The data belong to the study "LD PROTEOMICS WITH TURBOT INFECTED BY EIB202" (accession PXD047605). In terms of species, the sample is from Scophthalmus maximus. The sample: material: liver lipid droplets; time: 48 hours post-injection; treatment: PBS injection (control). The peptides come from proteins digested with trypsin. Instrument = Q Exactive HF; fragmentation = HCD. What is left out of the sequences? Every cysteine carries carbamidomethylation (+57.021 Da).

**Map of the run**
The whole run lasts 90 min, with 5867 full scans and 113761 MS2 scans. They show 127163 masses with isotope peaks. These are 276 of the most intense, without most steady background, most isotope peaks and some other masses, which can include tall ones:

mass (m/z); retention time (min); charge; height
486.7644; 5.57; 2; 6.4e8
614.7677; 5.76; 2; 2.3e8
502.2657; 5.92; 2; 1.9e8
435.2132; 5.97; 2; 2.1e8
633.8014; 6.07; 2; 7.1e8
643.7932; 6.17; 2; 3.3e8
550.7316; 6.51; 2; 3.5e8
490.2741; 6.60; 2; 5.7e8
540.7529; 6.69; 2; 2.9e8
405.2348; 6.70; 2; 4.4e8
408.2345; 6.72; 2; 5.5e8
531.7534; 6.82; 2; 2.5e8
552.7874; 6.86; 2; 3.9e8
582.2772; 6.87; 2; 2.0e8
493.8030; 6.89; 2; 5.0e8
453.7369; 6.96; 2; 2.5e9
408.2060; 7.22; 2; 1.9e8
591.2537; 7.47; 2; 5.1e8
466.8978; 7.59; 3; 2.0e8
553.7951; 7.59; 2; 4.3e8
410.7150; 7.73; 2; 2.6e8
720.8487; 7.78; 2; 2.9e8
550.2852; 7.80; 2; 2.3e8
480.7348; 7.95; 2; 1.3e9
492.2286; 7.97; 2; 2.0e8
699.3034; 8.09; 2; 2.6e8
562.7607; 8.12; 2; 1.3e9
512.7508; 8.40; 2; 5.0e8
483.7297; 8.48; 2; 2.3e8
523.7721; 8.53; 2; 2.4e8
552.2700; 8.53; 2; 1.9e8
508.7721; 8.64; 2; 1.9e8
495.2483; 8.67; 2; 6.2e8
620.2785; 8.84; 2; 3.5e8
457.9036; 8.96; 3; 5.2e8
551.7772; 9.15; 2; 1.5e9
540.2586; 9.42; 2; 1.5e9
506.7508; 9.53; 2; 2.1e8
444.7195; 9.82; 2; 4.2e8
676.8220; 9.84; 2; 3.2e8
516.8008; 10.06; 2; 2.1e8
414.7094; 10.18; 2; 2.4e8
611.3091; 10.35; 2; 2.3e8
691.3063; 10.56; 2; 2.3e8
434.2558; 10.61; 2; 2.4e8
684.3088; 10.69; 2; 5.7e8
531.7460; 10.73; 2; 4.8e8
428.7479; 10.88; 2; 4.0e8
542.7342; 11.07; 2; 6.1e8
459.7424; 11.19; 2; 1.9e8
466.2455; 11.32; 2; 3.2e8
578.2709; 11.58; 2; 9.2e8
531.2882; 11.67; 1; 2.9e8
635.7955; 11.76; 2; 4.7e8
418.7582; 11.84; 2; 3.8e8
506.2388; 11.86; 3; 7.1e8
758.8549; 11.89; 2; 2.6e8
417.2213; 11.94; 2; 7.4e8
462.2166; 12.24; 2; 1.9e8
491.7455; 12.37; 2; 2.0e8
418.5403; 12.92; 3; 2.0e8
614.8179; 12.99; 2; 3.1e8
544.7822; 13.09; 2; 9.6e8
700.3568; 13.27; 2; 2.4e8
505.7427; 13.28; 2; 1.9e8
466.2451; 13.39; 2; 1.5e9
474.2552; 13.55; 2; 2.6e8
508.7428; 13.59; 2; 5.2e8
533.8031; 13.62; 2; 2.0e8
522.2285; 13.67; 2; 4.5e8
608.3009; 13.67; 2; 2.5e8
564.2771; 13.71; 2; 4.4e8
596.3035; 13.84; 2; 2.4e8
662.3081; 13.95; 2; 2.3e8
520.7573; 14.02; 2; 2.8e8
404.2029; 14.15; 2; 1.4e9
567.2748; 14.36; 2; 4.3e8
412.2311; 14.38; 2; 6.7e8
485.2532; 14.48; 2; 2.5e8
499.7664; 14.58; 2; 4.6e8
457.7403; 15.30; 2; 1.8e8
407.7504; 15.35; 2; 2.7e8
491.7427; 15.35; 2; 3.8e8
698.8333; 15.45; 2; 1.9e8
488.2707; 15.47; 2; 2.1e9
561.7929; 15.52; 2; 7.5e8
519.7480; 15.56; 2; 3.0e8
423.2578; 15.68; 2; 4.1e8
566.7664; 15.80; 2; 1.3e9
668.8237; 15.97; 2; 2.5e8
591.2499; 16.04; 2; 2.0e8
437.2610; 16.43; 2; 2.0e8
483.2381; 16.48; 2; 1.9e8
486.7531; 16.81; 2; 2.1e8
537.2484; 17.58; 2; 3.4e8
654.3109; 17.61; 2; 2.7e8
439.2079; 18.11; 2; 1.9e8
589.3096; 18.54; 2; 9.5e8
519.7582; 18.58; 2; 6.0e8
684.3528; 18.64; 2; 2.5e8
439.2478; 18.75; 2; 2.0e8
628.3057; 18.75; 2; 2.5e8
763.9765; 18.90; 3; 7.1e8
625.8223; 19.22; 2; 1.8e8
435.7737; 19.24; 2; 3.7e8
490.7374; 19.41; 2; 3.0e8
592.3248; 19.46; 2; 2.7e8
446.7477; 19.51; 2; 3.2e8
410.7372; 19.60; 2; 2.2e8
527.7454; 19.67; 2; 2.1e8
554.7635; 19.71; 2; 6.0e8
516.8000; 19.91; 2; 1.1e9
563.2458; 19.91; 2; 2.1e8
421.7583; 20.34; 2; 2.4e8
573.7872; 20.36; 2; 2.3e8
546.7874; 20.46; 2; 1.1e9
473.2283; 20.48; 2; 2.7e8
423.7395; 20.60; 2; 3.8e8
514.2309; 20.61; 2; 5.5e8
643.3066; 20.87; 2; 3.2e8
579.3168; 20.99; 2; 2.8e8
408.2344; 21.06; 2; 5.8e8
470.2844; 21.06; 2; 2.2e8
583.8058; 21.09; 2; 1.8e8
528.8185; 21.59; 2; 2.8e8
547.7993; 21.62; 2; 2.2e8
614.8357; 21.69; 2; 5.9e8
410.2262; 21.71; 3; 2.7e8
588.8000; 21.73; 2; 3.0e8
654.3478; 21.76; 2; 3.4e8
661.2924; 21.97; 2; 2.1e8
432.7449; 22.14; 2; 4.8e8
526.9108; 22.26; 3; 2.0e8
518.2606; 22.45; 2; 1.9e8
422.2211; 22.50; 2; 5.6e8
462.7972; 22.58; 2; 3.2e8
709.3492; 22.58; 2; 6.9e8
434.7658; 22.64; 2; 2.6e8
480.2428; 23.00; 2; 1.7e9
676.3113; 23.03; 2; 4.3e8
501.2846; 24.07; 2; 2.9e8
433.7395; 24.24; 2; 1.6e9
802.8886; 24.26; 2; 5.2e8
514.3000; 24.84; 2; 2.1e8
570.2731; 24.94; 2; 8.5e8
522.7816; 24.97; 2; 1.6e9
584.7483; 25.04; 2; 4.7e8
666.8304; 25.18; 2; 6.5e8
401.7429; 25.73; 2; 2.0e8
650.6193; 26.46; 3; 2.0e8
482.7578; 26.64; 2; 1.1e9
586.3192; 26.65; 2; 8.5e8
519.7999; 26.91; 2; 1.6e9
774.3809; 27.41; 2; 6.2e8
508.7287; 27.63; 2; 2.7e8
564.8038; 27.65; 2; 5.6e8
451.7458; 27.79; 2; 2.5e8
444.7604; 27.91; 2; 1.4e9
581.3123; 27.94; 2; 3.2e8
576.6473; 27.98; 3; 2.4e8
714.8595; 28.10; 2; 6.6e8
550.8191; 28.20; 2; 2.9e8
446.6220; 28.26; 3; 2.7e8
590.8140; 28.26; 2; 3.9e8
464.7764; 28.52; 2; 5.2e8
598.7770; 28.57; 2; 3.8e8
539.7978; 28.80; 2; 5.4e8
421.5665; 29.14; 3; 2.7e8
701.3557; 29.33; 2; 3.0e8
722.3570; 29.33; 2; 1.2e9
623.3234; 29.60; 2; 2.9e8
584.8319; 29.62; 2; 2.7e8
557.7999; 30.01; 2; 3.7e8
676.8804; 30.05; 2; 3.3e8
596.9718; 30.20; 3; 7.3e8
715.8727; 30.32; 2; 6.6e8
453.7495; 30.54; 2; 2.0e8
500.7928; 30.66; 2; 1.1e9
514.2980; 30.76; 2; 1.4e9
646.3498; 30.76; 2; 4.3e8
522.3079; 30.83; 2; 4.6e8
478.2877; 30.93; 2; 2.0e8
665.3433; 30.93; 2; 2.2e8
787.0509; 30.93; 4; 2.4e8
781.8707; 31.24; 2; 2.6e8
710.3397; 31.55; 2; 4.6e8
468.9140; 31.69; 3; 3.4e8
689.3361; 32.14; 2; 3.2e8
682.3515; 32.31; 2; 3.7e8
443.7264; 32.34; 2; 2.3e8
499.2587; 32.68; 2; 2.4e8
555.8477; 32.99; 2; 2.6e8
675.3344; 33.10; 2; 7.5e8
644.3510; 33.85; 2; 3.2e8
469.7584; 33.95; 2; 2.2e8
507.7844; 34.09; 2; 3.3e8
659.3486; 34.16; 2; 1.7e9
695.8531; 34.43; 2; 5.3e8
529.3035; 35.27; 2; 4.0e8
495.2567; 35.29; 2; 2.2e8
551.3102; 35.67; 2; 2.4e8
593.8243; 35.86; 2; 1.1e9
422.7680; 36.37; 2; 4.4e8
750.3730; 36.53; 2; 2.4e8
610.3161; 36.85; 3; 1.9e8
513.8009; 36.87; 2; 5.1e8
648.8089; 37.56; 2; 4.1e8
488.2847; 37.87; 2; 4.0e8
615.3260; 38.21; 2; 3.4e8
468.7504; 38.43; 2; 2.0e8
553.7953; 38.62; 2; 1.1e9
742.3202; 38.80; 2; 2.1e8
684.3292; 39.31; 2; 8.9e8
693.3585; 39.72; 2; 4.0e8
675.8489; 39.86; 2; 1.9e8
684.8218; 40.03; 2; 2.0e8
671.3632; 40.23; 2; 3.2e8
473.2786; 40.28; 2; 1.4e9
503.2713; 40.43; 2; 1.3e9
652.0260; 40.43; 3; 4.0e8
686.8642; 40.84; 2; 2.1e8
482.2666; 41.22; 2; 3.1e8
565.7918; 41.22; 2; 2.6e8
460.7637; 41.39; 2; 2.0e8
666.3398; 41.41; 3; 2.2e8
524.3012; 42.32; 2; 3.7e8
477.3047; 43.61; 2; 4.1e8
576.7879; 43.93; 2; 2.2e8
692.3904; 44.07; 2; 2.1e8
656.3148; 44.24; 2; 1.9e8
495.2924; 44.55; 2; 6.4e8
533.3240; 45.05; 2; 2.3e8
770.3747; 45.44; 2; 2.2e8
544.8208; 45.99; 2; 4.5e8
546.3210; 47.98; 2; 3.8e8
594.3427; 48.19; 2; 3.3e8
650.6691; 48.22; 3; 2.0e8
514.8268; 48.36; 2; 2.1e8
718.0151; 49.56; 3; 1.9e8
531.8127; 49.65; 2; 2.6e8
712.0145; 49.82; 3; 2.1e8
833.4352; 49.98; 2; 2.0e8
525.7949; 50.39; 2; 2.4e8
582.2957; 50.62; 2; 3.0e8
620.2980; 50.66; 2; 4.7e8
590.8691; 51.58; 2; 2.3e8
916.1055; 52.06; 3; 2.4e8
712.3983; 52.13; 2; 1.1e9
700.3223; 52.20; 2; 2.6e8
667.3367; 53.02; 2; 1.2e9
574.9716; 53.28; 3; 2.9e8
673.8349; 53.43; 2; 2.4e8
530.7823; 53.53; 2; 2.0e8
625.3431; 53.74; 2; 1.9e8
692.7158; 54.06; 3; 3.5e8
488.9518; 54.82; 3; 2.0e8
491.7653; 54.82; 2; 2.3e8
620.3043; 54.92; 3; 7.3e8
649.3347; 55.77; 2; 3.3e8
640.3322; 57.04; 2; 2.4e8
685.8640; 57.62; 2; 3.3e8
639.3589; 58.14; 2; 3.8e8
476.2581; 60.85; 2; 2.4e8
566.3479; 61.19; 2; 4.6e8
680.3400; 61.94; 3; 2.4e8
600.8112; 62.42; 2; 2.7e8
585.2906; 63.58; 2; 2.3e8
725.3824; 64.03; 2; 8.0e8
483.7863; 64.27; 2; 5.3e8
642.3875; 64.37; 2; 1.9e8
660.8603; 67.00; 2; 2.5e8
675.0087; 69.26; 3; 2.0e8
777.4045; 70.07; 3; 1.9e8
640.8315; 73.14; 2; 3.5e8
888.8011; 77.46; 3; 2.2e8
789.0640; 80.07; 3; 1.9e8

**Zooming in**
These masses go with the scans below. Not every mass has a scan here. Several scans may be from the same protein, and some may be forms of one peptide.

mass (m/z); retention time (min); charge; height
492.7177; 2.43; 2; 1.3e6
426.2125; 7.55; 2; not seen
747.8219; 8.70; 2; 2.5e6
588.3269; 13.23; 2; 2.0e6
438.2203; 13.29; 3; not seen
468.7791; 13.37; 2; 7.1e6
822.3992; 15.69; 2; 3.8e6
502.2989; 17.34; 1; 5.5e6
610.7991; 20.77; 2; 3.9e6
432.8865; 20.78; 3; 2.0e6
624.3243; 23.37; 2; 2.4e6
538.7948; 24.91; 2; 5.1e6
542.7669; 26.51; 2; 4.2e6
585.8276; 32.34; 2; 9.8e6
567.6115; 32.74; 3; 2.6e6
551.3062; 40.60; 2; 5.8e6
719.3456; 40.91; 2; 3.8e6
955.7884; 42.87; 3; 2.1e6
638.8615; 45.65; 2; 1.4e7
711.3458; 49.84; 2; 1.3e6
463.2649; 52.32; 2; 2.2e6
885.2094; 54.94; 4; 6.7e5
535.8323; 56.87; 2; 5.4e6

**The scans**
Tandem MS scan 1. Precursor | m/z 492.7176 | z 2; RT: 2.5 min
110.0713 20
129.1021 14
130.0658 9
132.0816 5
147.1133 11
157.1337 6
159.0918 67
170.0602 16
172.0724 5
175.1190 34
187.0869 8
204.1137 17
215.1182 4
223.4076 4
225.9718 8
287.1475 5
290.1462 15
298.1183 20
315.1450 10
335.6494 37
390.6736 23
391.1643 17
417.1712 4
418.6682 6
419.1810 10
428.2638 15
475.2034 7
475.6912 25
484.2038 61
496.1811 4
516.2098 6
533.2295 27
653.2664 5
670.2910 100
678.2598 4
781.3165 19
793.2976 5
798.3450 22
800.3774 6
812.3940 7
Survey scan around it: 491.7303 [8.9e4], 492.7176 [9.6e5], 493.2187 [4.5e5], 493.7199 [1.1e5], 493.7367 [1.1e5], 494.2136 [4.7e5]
Annotation:
175.1190	y1 +R
290.1462	y2 +D
533.2295	y4 +NE
670.2910	y5 +H
335.6494	y5++
798.3450	y6 +Q
315.1450	b2 +WQ
516.2098	y4-NH3
653.2664	y5-NH3
781.3165	y6-NH3
390.6736	y6-H2O++
391.1643	y6-NH3++
298.1183	b2-NH3
678.2598	b5-NH3
793.2976	b6-NH3
287.1475	a2
484.2038	p-NH3++
496.1811	int HNED
110.0713	Imm-H
159.0918	Imm-W
Best hit: WQHNEDR, 99%
Source protein: Transaldolase (SMAX5B_005624, A0A2U9BBA6)

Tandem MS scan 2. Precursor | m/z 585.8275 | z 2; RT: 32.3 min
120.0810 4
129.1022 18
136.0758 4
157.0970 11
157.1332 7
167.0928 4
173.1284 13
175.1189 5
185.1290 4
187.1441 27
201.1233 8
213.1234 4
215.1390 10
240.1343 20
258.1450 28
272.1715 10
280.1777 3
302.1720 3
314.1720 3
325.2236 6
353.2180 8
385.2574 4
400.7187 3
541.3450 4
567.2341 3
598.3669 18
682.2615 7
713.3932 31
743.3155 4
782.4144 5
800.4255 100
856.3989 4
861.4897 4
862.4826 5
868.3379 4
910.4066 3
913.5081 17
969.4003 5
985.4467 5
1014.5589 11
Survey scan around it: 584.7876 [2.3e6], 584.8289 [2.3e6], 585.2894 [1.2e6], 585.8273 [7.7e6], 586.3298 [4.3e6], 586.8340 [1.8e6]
Annotation:
175.1189	y1 +R
272.1715	y2 +P
385.2574	y3 +L
541.3450	y5 +GV
598.3669	y6 +G
713.3932	y7 +N(deam)
800.4255	y8 +S
400.7187	y8++
913.5081	y9 +I
1014.5589	y10 +T
157.0970	b2 +GV
258.1450	b3 +T
782.4144	y8-H2O
240.1343	b3-H2O
353.2180	b4-H2O
129.1022	a2
173.1284	int VT-CO
187.1441	int TI-CO
201.1233	int VT
215.1390	int TI
302.1720	int TIS
Best hit: GVTISN(deam)GGVLPR, 99%
Source protein: Core histone macro-H2A (LOC118284023, A0A8D3CY36)

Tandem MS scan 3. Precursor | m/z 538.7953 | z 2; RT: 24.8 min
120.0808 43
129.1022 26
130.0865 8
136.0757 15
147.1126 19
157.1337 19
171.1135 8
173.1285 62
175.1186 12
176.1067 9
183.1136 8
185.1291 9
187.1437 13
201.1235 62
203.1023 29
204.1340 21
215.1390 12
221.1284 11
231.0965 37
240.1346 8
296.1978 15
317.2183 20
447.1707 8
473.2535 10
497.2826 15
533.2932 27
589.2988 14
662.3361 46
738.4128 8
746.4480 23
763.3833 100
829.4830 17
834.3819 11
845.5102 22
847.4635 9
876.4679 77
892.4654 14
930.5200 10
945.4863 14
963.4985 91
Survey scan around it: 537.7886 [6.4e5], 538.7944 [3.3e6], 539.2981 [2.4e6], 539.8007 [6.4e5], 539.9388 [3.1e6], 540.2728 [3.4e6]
Annotation:
147.1126	y1 +K
204.1340	y2 +G
317.2183	y3 +I
533.2932	y5 +SE
662.3361	y6 +E
763.3833	y7 +T
876.4679	y8 +L
963.4985	y9 +S
201.1235	b2 +LS
129.1022	y1-H2O
130.0865	y1-NH3
945.4863	y9-H2O
183.1136	b2-H2O
296.1978	b3-H2O
173.1285	a2
171.1135	int IG
187.1437	int LT-CO
203.1023	int TE-CO
215.1390	int LT
231.0965	int TE
447.1707	int TESE
Best hit: LSLTESEIGK, 99%
Source protein: Core histone macro-H2A (LOC118284023, A0A8D3CY36)

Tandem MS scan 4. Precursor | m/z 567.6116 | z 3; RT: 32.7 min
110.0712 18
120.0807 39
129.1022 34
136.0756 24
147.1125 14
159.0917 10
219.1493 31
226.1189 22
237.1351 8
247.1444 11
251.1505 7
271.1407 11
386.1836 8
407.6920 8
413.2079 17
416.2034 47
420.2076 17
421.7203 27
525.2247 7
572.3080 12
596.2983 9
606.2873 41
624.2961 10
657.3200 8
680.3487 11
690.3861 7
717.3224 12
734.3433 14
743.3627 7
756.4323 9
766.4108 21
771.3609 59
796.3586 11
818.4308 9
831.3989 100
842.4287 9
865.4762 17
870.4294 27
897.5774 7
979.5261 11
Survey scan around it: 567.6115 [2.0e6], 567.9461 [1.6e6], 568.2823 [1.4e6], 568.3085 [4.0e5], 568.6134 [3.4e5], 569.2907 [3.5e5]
Annotation:
147.1125	y1 +K
420.2076	y4 +GSE
606.2873	y5 +W
734.3433	y6 +Q
831.3989	y7 +P
416.2034	y7++
247.1444	b2 +FV
657.3200	b5 +IHC
771.3609	b6 +N
386.1836	b6++
870.4294	b7 +V
129.1022	y1-H2O
717.3224	y6-NH3
407.6920	y7-NH3++
219.1493	a2
743.3627	a6
842.4287	a7
226.1189	int PQ
251.1505	int IH
525.2247	int IHCN
110.0712	Imm-H
120.0807	Imm-F
159.0917	Imm-W
Best hit: FVIHCNVPQWGSEK, 99%
Source protein: Core histone macro-H2A (LOC118284023, A0A8D3CY36)

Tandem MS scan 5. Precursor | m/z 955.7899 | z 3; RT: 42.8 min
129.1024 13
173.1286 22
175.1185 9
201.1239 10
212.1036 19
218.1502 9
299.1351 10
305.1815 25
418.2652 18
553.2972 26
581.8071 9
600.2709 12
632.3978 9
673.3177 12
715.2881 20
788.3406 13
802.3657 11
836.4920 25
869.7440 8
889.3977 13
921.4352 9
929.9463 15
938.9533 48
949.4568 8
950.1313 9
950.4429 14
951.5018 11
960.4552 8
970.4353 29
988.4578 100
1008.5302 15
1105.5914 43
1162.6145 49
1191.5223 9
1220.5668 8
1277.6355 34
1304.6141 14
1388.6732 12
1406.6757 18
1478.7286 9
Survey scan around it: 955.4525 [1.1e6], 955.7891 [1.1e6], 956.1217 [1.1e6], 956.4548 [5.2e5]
Annotation:
218.1502	y2 +AK
305.1815	y3 +S
418.2652	y4 +L
632.3978	y6 +TI
836.4920	y8 +GF
951.5018	y9 +D
1008.5302	y10 +G
1105.5914	y11 +P
553.2972	y11++
1162.6145	y12 +G
581.8071	y12++
1277.6355	y13 +D
1406.6757	y14 +E
938.9533	y19++
201.1239	b2 +SI
673.3177	b6
802.3657	b7 +E
889.3977	b8 +S
988.4578	b9 +V
600.2709	b11++ +PN
129.1024	y1-H2O
1388.6732	y14-H2O
929.9463	y19-H2O++
970.4353	b9-H2O
173.1286	a2
949.4568	p-H2O+++
212.1036	int PN
299.1351	int PNS
Best hit: SIDNDKESVPNSTAEDGPGDGFTILSAK isolated at M+1, 99%
Source protein: Core histone macro-H2A (LOC118284023, A0A8D3CY36)

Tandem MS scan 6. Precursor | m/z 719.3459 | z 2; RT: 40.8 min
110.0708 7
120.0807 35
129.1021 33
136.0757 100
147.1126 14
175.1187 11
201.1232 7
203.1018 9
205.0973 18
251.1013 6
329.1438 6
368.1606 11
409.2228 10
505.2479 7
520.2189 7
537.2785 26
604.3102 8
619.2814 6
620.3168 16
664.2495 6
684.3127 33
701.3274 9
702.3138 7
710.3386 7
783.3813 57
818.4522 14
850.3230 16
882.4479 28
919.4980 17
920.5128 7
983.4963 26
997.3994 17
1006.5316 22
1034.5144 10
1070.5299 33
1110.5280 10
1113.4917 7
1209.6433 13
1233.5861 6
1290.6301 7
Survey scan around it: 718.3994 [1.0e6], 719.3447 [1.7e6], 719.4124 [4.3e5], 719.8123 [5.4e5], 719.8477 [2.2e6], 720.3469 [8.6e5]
Annotation:
175.1187	y1 +R
409.2228	y3 +SF
537.2785	y5 +GA
684.3127	y6 +M(ox)
783.3813	y7 +V
882.4479	y8 +V
983.4963	y9 +T
1070.5299	y10 +S
1233.5861	y11 +Y
205.0973	b2 +FG
368.1606	b3 +Y
620.3168	y6-CH4SO
818.4522	y8-CH4SO
919.4980	y9-CH4SO
1006.5316	y10-CH4SO
710.3386	p-H2O++
201.1232	int TV
251.1013	int YS
120.0807	Imm-F
136.0757	Imm-Y
Best hit: FGYSTVVM(ox)GASFR, 99%
Source protein: Transaldolase (SMAX5B_005624, A0A2U9BBA6)

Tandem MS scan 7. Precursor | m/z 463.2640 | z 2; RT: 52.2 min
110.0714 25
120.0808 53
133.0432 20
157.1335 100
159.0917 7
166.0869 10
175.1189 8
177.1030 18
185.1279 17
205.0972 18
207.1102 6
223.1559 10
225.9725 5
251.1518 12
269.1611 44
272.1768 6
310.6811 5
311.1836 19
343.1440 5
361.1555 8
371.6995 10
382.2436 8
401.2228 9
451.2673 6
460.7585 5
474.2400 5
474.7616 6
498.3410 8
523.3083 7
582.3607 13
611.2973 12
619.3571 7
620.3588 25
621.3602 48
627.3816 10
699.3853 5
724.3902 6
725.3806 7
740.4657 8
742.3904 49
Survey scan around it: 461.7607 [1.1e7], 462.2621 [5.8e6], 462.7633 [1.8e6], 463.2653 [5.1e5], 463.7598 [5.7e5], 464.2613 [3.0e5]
Annotation: none
Best hit: no reliable match

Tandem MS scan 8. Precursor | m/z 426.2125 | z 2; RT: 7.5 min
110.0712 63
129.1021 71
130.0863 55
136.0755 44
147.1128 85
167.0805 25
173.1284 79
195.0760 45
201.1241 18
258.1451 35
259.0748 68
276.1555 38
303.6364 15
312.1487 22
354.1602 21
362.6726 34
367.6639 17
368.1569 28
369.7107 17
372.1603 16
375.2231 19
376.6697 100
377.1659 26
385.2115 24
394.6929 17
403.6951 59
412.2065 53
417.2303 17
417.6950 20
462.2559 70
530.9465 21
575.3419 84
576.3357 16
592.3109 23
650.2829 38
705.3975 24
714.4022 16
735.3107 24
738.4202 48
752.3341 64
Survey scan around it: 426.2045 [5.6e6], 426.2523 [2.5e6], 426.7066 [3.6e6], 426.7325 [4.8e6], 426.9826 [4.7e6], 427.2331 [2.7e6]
Annotation:
147.1128	y1 +K
276.1555	y2 +E
375.2231	y3 +V
462.2559	y4 +S
575.3419	y5 +L
129.1021	y1-H2O
130.0863	y1-NH3
258.1451	y2-H2O
259.0748	b2-H2O
372.1603	b3-H2O
417.6950	p-NH3++
Best hit: EM(ox)LSVEK, 99%
Source protein: Transaldolase (SMAX5B_005624, A0A2U9BBA6)

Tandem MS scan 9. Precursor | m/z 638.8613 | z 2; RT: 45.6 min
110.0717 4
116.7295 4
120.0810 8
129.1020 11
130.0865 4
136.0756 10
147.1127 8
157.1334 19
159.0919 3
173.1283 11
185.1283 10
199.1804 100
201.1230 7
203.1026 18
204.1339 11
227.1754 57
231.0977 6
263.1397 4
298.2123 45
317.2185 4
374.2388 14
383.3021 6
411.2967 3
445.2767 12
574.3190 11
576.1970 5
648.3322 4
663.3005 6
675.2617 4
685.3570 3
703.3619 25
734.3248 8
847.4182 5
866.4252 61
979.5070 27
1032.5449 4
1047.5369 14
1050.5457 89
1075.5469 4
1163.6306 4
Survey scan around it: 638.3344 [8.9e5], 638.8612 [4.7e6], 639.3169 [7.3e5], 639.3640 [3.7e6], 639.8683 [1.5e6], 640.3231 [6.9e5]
Annotation:
147.1127	y1 +K
204.1339	y2 +G
317.2185	y3 +I
374.2388	y4 +G
445.2767	y5 +A
574.3190	y6 +E
703.3619	y7 +E
866.4252	y8 +Y
979.5070	y9 +L
1050.5457	y10 +A
1163.6306	y11 +I
227.1754	b2 +LI
298.2123	b3 +A
411.2967	b4 +L
129.1020	y1-H2O
130.0865	y1-NH3
685.3570	y7-H2O
1032.5449	y10-H2O
199.1804	a2
383.3021	a4
157.1334	int IA-CO
185.1283	int IA
136.0756	Imm-Y
Best hit: LIALYEEAGIGK, 99%
Source protein: Transaldolase (SMAX5B_005624, A0A2U9BBA6)

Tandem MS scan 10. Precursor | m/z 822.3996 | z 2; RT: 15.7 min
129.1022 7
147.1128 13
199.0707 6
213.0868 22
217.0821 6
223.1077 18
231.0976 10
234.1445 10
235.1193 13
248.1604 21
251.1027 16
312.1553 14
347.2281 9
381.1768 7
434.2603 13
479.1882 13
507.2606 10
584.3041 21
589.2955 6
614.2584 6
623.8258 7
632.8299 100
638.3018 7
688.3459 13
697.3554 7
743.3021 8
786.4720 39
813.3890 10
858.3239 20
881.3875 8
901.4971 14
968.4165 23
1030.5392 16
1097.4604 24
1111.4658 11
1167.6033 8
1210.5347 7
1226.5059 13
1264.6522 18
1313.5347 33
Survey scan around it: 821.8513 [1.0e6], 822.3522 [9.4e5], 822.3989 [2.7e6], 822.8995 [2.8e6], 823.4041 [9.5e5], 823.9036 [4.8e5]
Annotation:
147.1128	y1 +K
248.1604	y2 +T
347.2281	y3 +V
434.2603	y4 +S
786.4720	y8
901.4971	y9 +D
1030.5392	y10 +E
1167.6033	y11 +H
584.3041	y11++
1264.6522	y12 +P
632.8299	y12++
697.3554	y13++ +E
251.1027	b2 +SY
614.2584	b5 +EPH
743.3021	b6 +E
858.3239	b7 +D
1111.4658	b10 +PGV
1210.5347	b11 +V
129.1022	y1-H2O
507.2606	y10-NH3++
623.8258	y12-H2O++
688.3459	y13-H2O++
223.1077	a2
813.3890	p-H2O++
213.0868	int DP
235.1193	int PH
479.1882	int PHED
Best hit: SYEPHEDPGVVSVTK, 99%
Source protein: Transaldolase (SMAX5B_005624, A0A2U9BBA6)
Looks chimeric with: ETVSEESDQMCLSK, 2+, precursor 821.85. Ions: b2 231.0976, y2 234.1445, y5 638.3018, y7 881.3875, y8 968.4165, y9 1097.4604, y10 1226.5059, y11 1313.5347

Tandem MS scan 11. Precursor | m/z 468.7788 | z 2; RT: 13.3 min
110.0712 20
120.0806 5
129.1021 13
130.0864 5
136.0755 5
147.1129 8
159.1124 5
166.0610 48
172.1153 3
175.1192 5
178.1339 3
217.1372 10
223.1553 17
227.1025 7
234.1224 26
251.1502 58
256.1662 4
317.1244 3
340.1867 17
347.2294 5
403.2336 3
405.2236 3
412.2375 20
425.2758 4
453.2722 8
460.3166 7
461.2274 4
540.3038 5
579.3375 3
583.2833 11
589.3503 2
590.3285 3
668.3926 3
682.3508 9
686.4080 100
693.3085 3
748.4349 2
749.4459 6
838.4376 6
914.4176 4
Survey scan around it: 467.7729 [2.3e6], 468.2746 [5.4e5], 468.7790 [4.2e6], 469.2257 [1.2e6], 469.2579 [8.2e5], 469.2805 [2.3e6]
Annotation:
147.1129	y1 +K
347.2294	y3 +LS
460.3166	y4 +L
589.3503	y5 +E
686.4080	y6 +P
412.2375	y7++ +H
251.1502	b2 +IH
590.3285	b5 +PEL
129.1021	y1-H2O
130.0864	y1-NH3
668.3926	y6-H2O
403.2336	y7-H2O++
223.1553	a2
227.1025	int PE
340.1867	int PEL
453.2722	int PELL
540.3038	int PELLS
110.0712	Imm-H
Best hit: IHPELLSK, 99%
Source protein: Core histone macro-H2A (LOC118284023, A0A8D3CY36)
Looks chimeric with: VGVVGYTSR, 2+, precursor 469.26. Ions: y1 175.1192, b3 256.1662, y5 583.2833, y6 682.3508, y8 838.4376

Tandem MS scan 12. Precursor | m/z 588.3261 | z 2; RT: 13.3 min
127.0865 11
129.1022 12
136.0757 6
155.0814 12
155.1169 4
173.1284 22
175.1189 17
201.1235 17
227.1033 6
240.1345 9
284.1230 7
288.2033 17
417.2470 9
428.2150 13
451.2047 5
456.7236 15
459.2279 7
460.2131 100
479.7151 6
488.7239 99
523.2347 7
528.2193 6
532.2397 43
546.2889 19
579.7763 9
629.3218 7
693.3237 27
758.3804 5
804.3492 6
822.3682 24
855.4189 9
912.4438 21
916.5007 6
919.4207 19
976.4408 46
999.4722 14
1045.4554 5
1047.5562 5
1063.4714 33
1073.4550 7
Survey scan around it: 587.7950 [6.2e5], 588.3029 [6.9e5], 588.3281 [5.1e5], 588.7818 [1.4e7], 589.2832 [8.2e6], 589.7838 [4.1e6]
Annotation:
916.5007	y8
1047.5562	y9 +M
129.1022	y1-H2O
Best hit: KMETALNQLK, 60%; else KTLSAQEEIR isolated at M+1, 5%; else something unlisted, 35%
The evidence is split between these peptides.
Source protein: Transaldolase (SMAX5B_005624, A0A2U9BBA6), if the peptide is right

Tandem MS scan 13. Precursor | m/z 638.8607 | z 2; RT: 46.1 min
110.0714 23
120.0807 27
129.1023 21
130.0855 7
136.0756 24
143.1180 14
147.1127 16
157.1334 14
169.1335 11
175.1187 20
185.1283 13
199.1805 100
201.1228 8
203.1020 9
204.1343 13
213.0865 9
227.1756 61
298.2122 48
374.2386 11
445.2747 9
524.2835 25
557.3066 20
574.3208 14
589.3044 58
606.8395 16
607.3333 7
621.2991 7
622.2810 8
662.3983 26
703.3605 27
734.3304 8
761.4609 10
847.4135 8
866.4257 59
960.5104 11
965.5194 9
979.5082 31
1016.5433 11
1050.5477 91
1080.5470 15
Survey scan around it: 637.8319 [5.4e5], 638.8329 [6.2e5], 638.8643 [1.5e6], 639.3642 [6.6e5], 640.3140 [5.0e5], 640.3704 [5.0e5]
The same precursor as scan 9 and at about the same time. Shared peaks include scan 9's y2, y4, y5, y6, y7, y8, y9 and y10.
Annotation:
147.1127	y1 +K
204.1343	y2 +G
374.2386	y4 +GI
445.2747	y5 +A
574.3208	y6 +E
703.3605	y7 +E
866.4257	y8 +Y
979.5082	y9 +L
1050.5477	y10 +A
227.1756	b2 +LI
298.2122	b3 +A
960.5104	b9
129.1023	y1-H2O
130.0855	y1-NH3
199.1805	a2
157.1334	int IA-CO
185.1283	int IA
136.0756	Imm-Y
Best hit: LIALYEEAGIGK, 99%
Source protein: Transaldolase (SMAX5B_005624, A0A2U9BBA6)

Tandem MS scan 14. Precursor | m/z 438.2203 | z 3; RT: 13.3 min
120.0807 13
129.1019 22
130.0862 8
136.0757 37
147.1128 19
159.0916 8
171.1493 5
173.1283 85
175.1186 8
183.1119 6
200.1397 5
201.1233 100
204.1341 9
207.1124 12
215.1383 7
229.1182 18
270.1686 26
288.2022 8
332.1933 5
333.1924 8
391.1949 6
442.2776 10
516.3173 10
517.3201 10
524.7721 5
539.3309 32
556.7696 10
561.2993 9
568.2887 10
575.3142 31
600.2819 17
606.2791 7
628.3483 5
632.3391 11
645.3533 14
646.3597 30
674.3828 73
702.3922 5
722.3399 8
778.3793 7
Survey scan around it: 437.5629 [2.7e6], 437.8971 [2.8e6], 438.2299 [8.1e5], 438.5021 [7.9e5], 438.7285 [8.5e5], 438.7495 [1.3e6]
Annotation:
147.1128	y1 +K
722.3399	y6
556.7696	y9++ +FDK
600.2819	y10++ +S
201.1233	b2 +LS
129.1019	y1-H2O
130.0862	y1-NH3
200.1397	y2-H2O
524.7721	y9-CH4SO++
568.2887	y10-CH4SO++
183.1119	b2-H2O
173.1283	a2
391.1949	int FDK
120.0807	Imm-F
Best hit: LSFDKEEM(ox)VAK, 90%
Source protein: Transaldolase (SMAX5B_005624, A0A2U9BBA6)

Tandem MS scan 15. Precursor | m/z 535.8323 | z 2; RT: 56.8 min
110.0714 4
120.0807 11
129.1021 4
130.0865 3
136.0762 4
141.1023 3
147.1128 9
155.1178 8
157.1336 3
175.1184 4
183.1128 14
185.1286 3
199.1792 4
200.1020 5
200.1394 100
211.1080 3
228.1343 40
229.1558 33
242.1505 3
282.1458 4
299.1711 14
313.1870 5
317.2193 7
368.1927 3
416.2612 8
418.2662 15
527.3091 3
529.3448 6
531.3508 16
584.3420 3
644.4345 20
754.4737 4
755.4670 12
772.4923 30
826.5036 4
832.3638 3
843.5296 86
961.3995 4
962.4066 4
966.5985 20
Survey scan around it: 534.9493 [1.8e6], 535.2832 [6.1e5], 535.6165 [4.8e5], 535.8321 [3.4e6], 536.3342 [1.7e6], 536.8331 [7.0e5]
Annotation:
147.1128	y1 +K
317.2193	y3 +GI
418.2662	y4 +T
531.3508	y5 +L
644.4345	y6 +I
772.4923	y7 +Q
843.5296	y8 +A
228.1343	b2 +NL
299.1711	b3 +A
129.1021	y1-H2O
130.0865	y1-NH3
755.4670	y7-NH3
826.5036	y8-NH3
211.1080	b2-NH3
282.1458	b3-NH3
200.1394	a2
157.1336	int LA-CO
185.1286	int LA
200.1020	int AQ
242.1505	int QI
313.1870	int LAQ
Best hit: NLAQILTGIK, 99%
Source protein: Calpain-2 catalytic subunit (F2P81_020068, A0A6A4S2U9)

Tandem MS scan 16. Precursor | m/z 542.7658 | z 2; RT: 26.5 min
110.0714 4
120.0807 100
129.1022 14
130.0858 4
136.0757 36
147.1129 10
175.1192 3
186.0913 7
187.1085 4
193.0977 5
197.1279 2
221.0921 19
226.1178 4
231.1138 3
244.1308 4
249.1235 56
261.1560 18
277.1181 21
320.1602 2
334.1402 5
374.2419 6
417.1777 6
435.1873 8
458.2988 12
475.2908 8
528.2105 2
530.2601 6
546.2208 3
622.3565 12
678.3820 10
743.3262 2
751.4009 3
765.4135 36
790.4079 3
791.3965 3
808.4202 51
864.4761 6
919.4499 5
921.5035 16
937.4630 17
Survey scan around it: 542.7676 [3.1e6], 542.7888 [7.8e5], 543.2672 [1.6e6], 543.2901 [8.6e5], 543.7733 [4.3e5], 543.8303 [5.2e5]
Annotation:
147.1129	y1 +K
261.1560	y2 +N
374.2419	y3 +I
475.2908	y4 +T
622.3565	y5 +F
751.4009	y6 +E
808.4202	y7 +G
937.4630	y8 +E
277.1181	b2 +FE
334.1402	b3 +G
129.1022	y1-H2O
130.0858	y1-NH3
244.1308	y2-NH3
790.4079	y7-H2O
791.3965	y7-NH3
919.4499	y8-H2O
249.1235	a2
435.1873	int GEFT
120.0807	Imm-F
Best hit: FEGEFTINK, 90%
Source protein: Endoplasmic reticulum-Golgi intermediate compartment protein (ergic1, A0A8D3A286)
Looks chimeric with: YGVSGYPTLK, 2+, precursor 542.79. Ions: b2 221.0921, b3 320.1602, y4 458.2988, y6 678.3820, y7 765.4135, y9 921.5035

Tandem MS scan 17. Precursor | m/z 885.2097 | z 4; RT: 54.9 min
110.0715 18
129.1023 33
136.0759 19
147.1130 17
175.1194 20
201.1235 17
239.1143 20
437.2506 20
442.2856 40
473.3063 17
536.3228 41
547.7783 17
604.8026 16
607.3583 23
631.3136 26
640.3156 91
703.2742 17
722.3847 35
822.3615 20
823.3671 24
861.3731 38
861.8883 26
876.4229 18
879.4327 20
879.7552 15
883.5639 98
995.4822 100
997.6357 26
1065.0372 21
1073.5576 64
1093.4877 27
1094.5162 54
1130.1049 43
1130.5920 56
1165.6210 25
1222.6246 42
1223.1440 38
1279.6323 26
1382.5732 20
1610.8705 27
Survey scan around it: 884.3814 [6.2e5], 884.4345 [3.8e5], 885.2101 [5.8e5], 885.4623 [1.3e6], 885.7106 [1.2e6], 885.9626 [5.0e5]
Annotation:
147.1130	y1 +K
473.3063	y5
883.5639	y9
442.2856	y9++
1610.8705	y16
1073.5576	y20++
1130.1049	y21++ +I
1165.6210	y22++ +A
239.1143	b2 +HT
437.2506	b4 +VV
536.3228	b5 +V
607.3583	b6 +A
722.3847	b7 +D
995.4822	b10 +TGD
547.7783	b11++ +V
604.8026	b12++ +N
1279.6323	b13 +A
640.3156	b13++
129.1023	y1-H2O
201.1235	y2-NH3
1065.0372	y20-NH3++
631.3136	b13-H2O++
110.0715	Imm-H
136.0759	Imm-Y
Best hit: HTVVVADTGDVNAIDEYKPQDATTNPSLILAAAK, 90%
Source protein: Transaldolase (SMAX5B_005624, A0A2U9BBA6)

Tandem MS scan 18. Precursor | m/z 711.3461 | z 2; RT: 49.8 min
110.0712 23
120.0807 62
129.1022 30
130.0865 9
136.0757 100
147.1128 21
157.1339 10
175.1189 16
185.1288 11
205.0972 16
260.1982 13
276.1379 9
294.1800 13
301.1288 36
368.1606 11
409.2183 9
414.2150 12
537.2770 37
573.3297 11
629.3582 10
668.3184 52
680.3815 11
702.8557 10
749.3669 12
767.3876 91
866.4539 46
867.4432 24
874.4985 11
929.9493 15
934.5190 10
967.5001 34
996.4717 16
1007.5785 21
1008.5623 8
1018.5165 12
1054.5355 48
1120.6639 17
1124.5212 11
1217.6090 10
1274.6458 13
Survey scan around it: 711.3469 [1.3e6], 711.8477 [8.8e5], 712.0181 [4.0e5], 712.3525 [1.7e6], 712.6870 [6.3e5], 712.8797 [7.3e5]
Against scan 6, the neutral mass is about 16.00 Da lighter. Recurring here: that scan's b2, b3, y1, y3 and y5. Moved by the same mass: scan 6's y6 to 668.3184, y7 to 767.3876, y8 to 866.4539, y9 to 967.5001, y10 to 1054.5355.
Annotation:
175.1189	y1 +R
409.2183	y3 +SF
537.2770	y5 +GA
668.3184	y6 +M
767.3876	y7 +V
866.4539	y8 +V
967.5001	y9 +T
1054.5355	y10 +S
1217.6090	y11 +Y
205.0972	b2 +FG
368.1606	b3 +Y
120.0807	Imm-F
136.0757	Imm-Y
Best hit: FGYSTVVMGASFR, 99%
Source protein: Transaldolase (SMAX5B_005624, A0A2U9BBA6)

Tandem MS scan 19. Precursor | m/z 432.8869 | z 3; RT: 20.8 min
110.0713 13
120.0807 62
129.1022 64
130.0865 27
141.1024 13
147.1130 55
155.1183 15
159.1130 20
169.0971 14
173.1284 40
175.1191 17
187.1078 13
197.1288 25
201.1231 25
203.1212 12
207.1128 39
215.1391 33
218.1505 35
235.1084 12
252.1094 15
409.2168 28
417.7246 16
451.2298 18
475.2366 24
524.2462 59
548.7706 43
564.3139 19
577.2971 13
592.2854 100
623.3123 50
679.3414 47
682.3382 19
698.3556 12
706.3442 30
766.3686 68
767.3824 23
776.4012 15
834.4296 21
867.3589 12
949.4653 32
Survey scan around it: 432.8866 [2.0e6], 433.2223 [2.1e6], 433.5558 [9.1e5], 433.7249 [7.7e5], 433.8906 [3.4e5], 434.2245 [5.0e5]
Relative to scan 14, this peptide measures about 16.00 Da lighter. Shared peaks include scan 14's b2 and y1. Shifted by that mass, divided by the ion's charge: scan 14's y6 to 706.3442, y9++ to 548.7706, y10++ to 592.2854.
Annotation:
147.1130	y1 +K
218.1505	y2 +A
159.1130	y3++ +V
577.2971	y5 +EM
706.3442	y6 +E
834.4296	y7 +K
417.7246	y7++
949.4653	y8 +D
475.2366	y8++
548.7706	y9++ +F
592.2854	y10++ +S
201.1231	b2 +LS
129.1022	y1-H2O
130.0865	y1-NH3
173.1284	a2
207.1128	int SF-CO
235.1084	int SF
120.0807	Imm-F
Best hit: LSFDKEEMVAK, 99%
Source protein: Transaldolase (SMAX5B_005624, A0A2U9BBA6)

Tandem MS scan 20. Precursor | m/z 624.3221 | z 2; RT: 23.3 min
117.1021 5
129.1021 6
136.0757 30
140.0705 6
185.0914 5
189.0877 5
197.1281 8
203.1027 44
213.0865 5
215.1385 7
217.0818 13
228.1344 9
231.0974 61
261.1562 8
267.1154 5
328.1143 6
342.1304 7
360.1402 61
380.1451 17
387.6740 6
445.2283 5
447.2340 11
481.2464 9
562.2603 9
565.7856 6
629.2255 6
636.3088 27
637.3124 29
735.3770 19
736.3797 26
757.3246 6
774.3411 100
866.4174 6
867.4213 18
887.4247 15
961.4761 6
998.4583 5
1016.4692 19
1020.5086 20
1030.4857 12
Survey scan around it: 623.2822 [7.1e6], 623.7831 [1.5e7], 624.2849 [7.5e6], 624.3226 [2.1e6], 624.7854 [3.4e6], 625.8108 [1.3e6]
Annotation:
1020.5086	y11
228.1344	b2 +VQ
129.1021	y1-H2O
565.7856	y12-H2O++
Best hit: VQGAFNALGGADK, 60%; else something unlisted, 40%
Source protein: Endoplasmic reticulum-Golgi intermediate compartment protein (ergic1, A0A8D3A286), if the peptide is right
Looks chimeric with: TEEIPDDWNK, 2+, precursor 623.78. Ions: b2 231.0974, y2 261.1562, b3 360.1402, y3 447.2340, y4 562.2603, y6 774.3411, y7 887.4247, y8 1016.4692

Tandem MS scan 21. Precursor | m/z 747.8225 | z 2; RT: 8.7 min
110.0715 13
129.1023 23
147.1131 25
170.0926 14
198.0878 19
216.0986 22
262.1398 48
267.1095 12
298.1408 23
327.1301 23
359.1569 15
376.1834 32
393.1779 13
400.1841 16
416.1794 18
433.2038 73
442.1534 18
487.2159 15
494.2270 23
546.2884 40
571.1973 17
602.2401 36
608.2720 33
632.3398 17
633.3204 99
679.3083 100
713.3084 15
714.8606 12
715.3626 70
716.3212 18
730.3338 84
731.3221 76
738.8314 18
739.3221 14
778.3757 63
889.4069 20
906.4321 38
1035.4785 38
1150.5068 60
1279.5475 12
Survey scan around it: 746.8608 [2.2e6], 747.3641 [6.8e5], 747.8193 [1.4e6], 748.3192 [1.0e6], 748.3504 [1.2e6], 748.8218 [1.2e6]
Annotation:
147.1131	y1 +K
262.1398	y2 +D
393.1779	y3 +M
494.2270	y4 +T
608.2720	y5 +N
679.3083	y6 +A
778.3757	y7 +V
906.4321	y8 +Q
1035.4785	y9 +E
1150.5068	y10 +D
1279.5475	y11 +E
216.0986	b3 +GGT
129.1023	y1-H2O
889.4069	y8-NH3
198.0878	b3-H2O
327.1301	b4-H2O
442.1534	b5-H2O
571.1973	b6-H2O
Best hit: GGTEDEQVANTMDK, 99%
Source protein: Transaldolase (SMAX5B_005624, A0A2U9BBA6)

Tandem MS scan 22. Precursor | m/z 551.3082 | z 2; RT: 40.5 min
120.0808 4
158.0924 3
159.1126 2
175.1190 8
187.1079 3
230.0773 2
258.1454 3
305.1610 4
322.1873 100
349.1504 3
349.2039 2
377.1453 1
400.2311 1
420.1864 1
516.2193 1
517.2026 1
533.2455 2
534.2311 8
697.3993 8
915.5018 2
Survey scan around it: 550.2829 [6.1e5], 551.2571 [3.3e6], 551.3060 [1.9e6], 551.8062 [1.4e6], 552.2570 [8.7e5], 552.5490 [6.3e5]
Annotation:
175.1190	y1 +R
400.2311	y4 +PAG
697.3993	y7 +PSL
349.2039	y7++
915.5018	y9 +AF
187.1079	b2 +SV
258.1454	b3 +A
158.0924	y1-NH3
159.1126	a2
120.0808	Imm-F
Best hit: SVAFPSLPAGR, 99%
Source protein: Core histone macro-H2A (LOC118284023, A0A8D3CY36)

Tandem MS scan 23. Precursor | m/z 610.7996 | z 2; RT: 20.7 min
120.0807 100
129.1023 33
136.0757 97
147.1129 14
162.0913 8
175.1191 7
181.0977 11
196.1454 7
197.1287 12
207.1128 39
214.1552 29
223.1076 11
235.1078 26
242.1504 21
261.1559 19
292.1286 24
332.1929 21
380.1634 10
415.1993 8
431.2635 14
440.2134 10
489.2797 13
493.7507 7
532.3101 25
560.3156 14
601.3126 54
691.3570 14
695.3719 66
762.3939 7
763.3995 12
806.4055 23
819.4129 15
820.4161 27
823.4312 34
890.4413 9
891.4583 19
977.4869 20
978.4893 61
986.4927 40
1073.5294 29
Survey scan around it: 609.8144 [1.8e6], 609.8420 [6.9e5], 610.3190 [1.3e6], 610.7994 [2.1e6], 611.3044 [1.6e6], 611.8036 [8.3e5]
Annotation:
147.1129	y1 +K
261.1559	y2 +N
332.1929	y3 +A
431.2635	y4 +V
532.3101	y5 +T
695.3719	y6 +Y
823.4312	y7 +Q
986.4927	y8 +Y
493.7507	y8++
1073.5294	y9 +S
235.1078	b2 +FS
129.1023	y1-H2O
806.4055	y7-NH3
380.1634	b3-H2O
207.1128	a2
292.1286	int YQ
120.0807	Imm-F
136.0757	Imm-Y
Best hit: FSYQYTVANK, 99%
Source protein: Endoplasmic reticulum-Golgi intermediate compartment protein (ergic1, A0A8D3A286)

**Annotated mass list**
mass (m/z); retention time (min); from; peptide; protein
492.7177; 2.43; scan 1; WQHNEDR; Transaldolase (A0A2U9BBA6)
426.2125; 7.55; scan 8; EM(ox)LSVEK; Transaldolase (A0A2U9BBA6)
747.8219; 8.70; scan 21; GGTEDEQVANTMDK; Transaldolase (A0A2U9BBA6)
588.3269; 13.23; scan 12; KMETALNQLK (uncertain); Transaldolase (A0A2U9BBA6), if the peptide is right
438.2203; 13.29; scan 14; LSFDKEEM(ox)VAK; Transaldolase (A0A2U9BBA6)
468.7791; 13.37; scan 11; IHPELLSK; Core histone macro-H2A (A0A8D3CY36)
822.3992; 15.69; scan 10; SYEPHEDPGVVSVTK; Transaldolase (A0A2U9BBA6)
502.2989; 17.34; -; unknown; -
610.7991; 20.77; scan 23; FSYQYTVANK; ergic1
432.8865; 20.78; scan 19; LSFDKEEMVAK; Transaldolase (A0A2U9BBA6)
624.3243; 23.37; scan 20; VQGAFNALGGADK (uncertain); ergic1, if the peptide is right
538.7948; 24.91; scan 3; LSLTESEIGK; Core histone macro-H2A (A0A8D3CY36)
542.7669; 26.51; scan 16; FEGEFTINK; ergic1
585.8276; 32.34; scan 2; GVTISN(deam)GGVLPR; Core histone macro-H2A (A0A8D3CY36)
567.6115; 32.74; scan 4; FVIHCNVPQWGSEK; Core histone macro-H2A (A0A8D3CY36)
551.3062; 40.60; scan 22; SVAFPSLPAGR; Core histone macro-H2A (A0A8D3CY36)
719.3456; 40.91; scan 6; FGYSTVVM(ox)GASFR; Transaldolase (A0A2U9BBA6)
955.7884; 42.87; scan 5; SIDNDKESVPNSTAEDGPGDGFTILSAK isolated at M+1; Core histone macro-H2A (A0A8D3CY36)
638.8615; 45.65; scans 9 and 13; LIALYEEAGIGK; Transaldolase (A0A2U9BBA6)
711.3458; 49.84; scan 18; FGYSTVVMGASFR; Transaldolase (A0A2U9BBA6)
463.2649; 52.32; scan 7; unknown; -
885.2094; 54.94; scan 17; HTVVVADTGDVNAIDEYKPQDATTNPSLILAAAK; Transaldolase (A0A2U9BBA6)
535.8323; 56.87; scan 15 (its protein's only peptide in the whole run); NLAQILTGIK; Calpain-2 catalytic subunit (A0A6A4S2U9) (rests on one peptide)

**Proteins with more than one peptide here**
- Scans 1, 6, 8, 9, 10, 13, 14, 17, 18, 19 and 21: 8 peptides of Transaldolase (SMAX5B_005624, A0A2U9BBA6). These scans cover residues 22-55, 74-87, 112-122, 126-137, 206-220, 228-240, 273-279 and 297-303 of its 1075 residues. Scan 12 may belong here too.
- Scans 2, 3, 4, 5, 11 and 22: 6 peptides of Core histone macro-H2A (LOC118284023, A0A8D3CY36). These scans cover residues 100-119, 163-190, 198-207, 273-286 and 309-319 of its 373 residues.
- Scans 16 and 23: 2 peptides of Endoplasmic reticulum-Golgi intermediate compartment protein (ergic1, A0A8D3A286). These scans cover residues 139-147 and 227-236 of its 312 residues. Scan 20 may belong here too.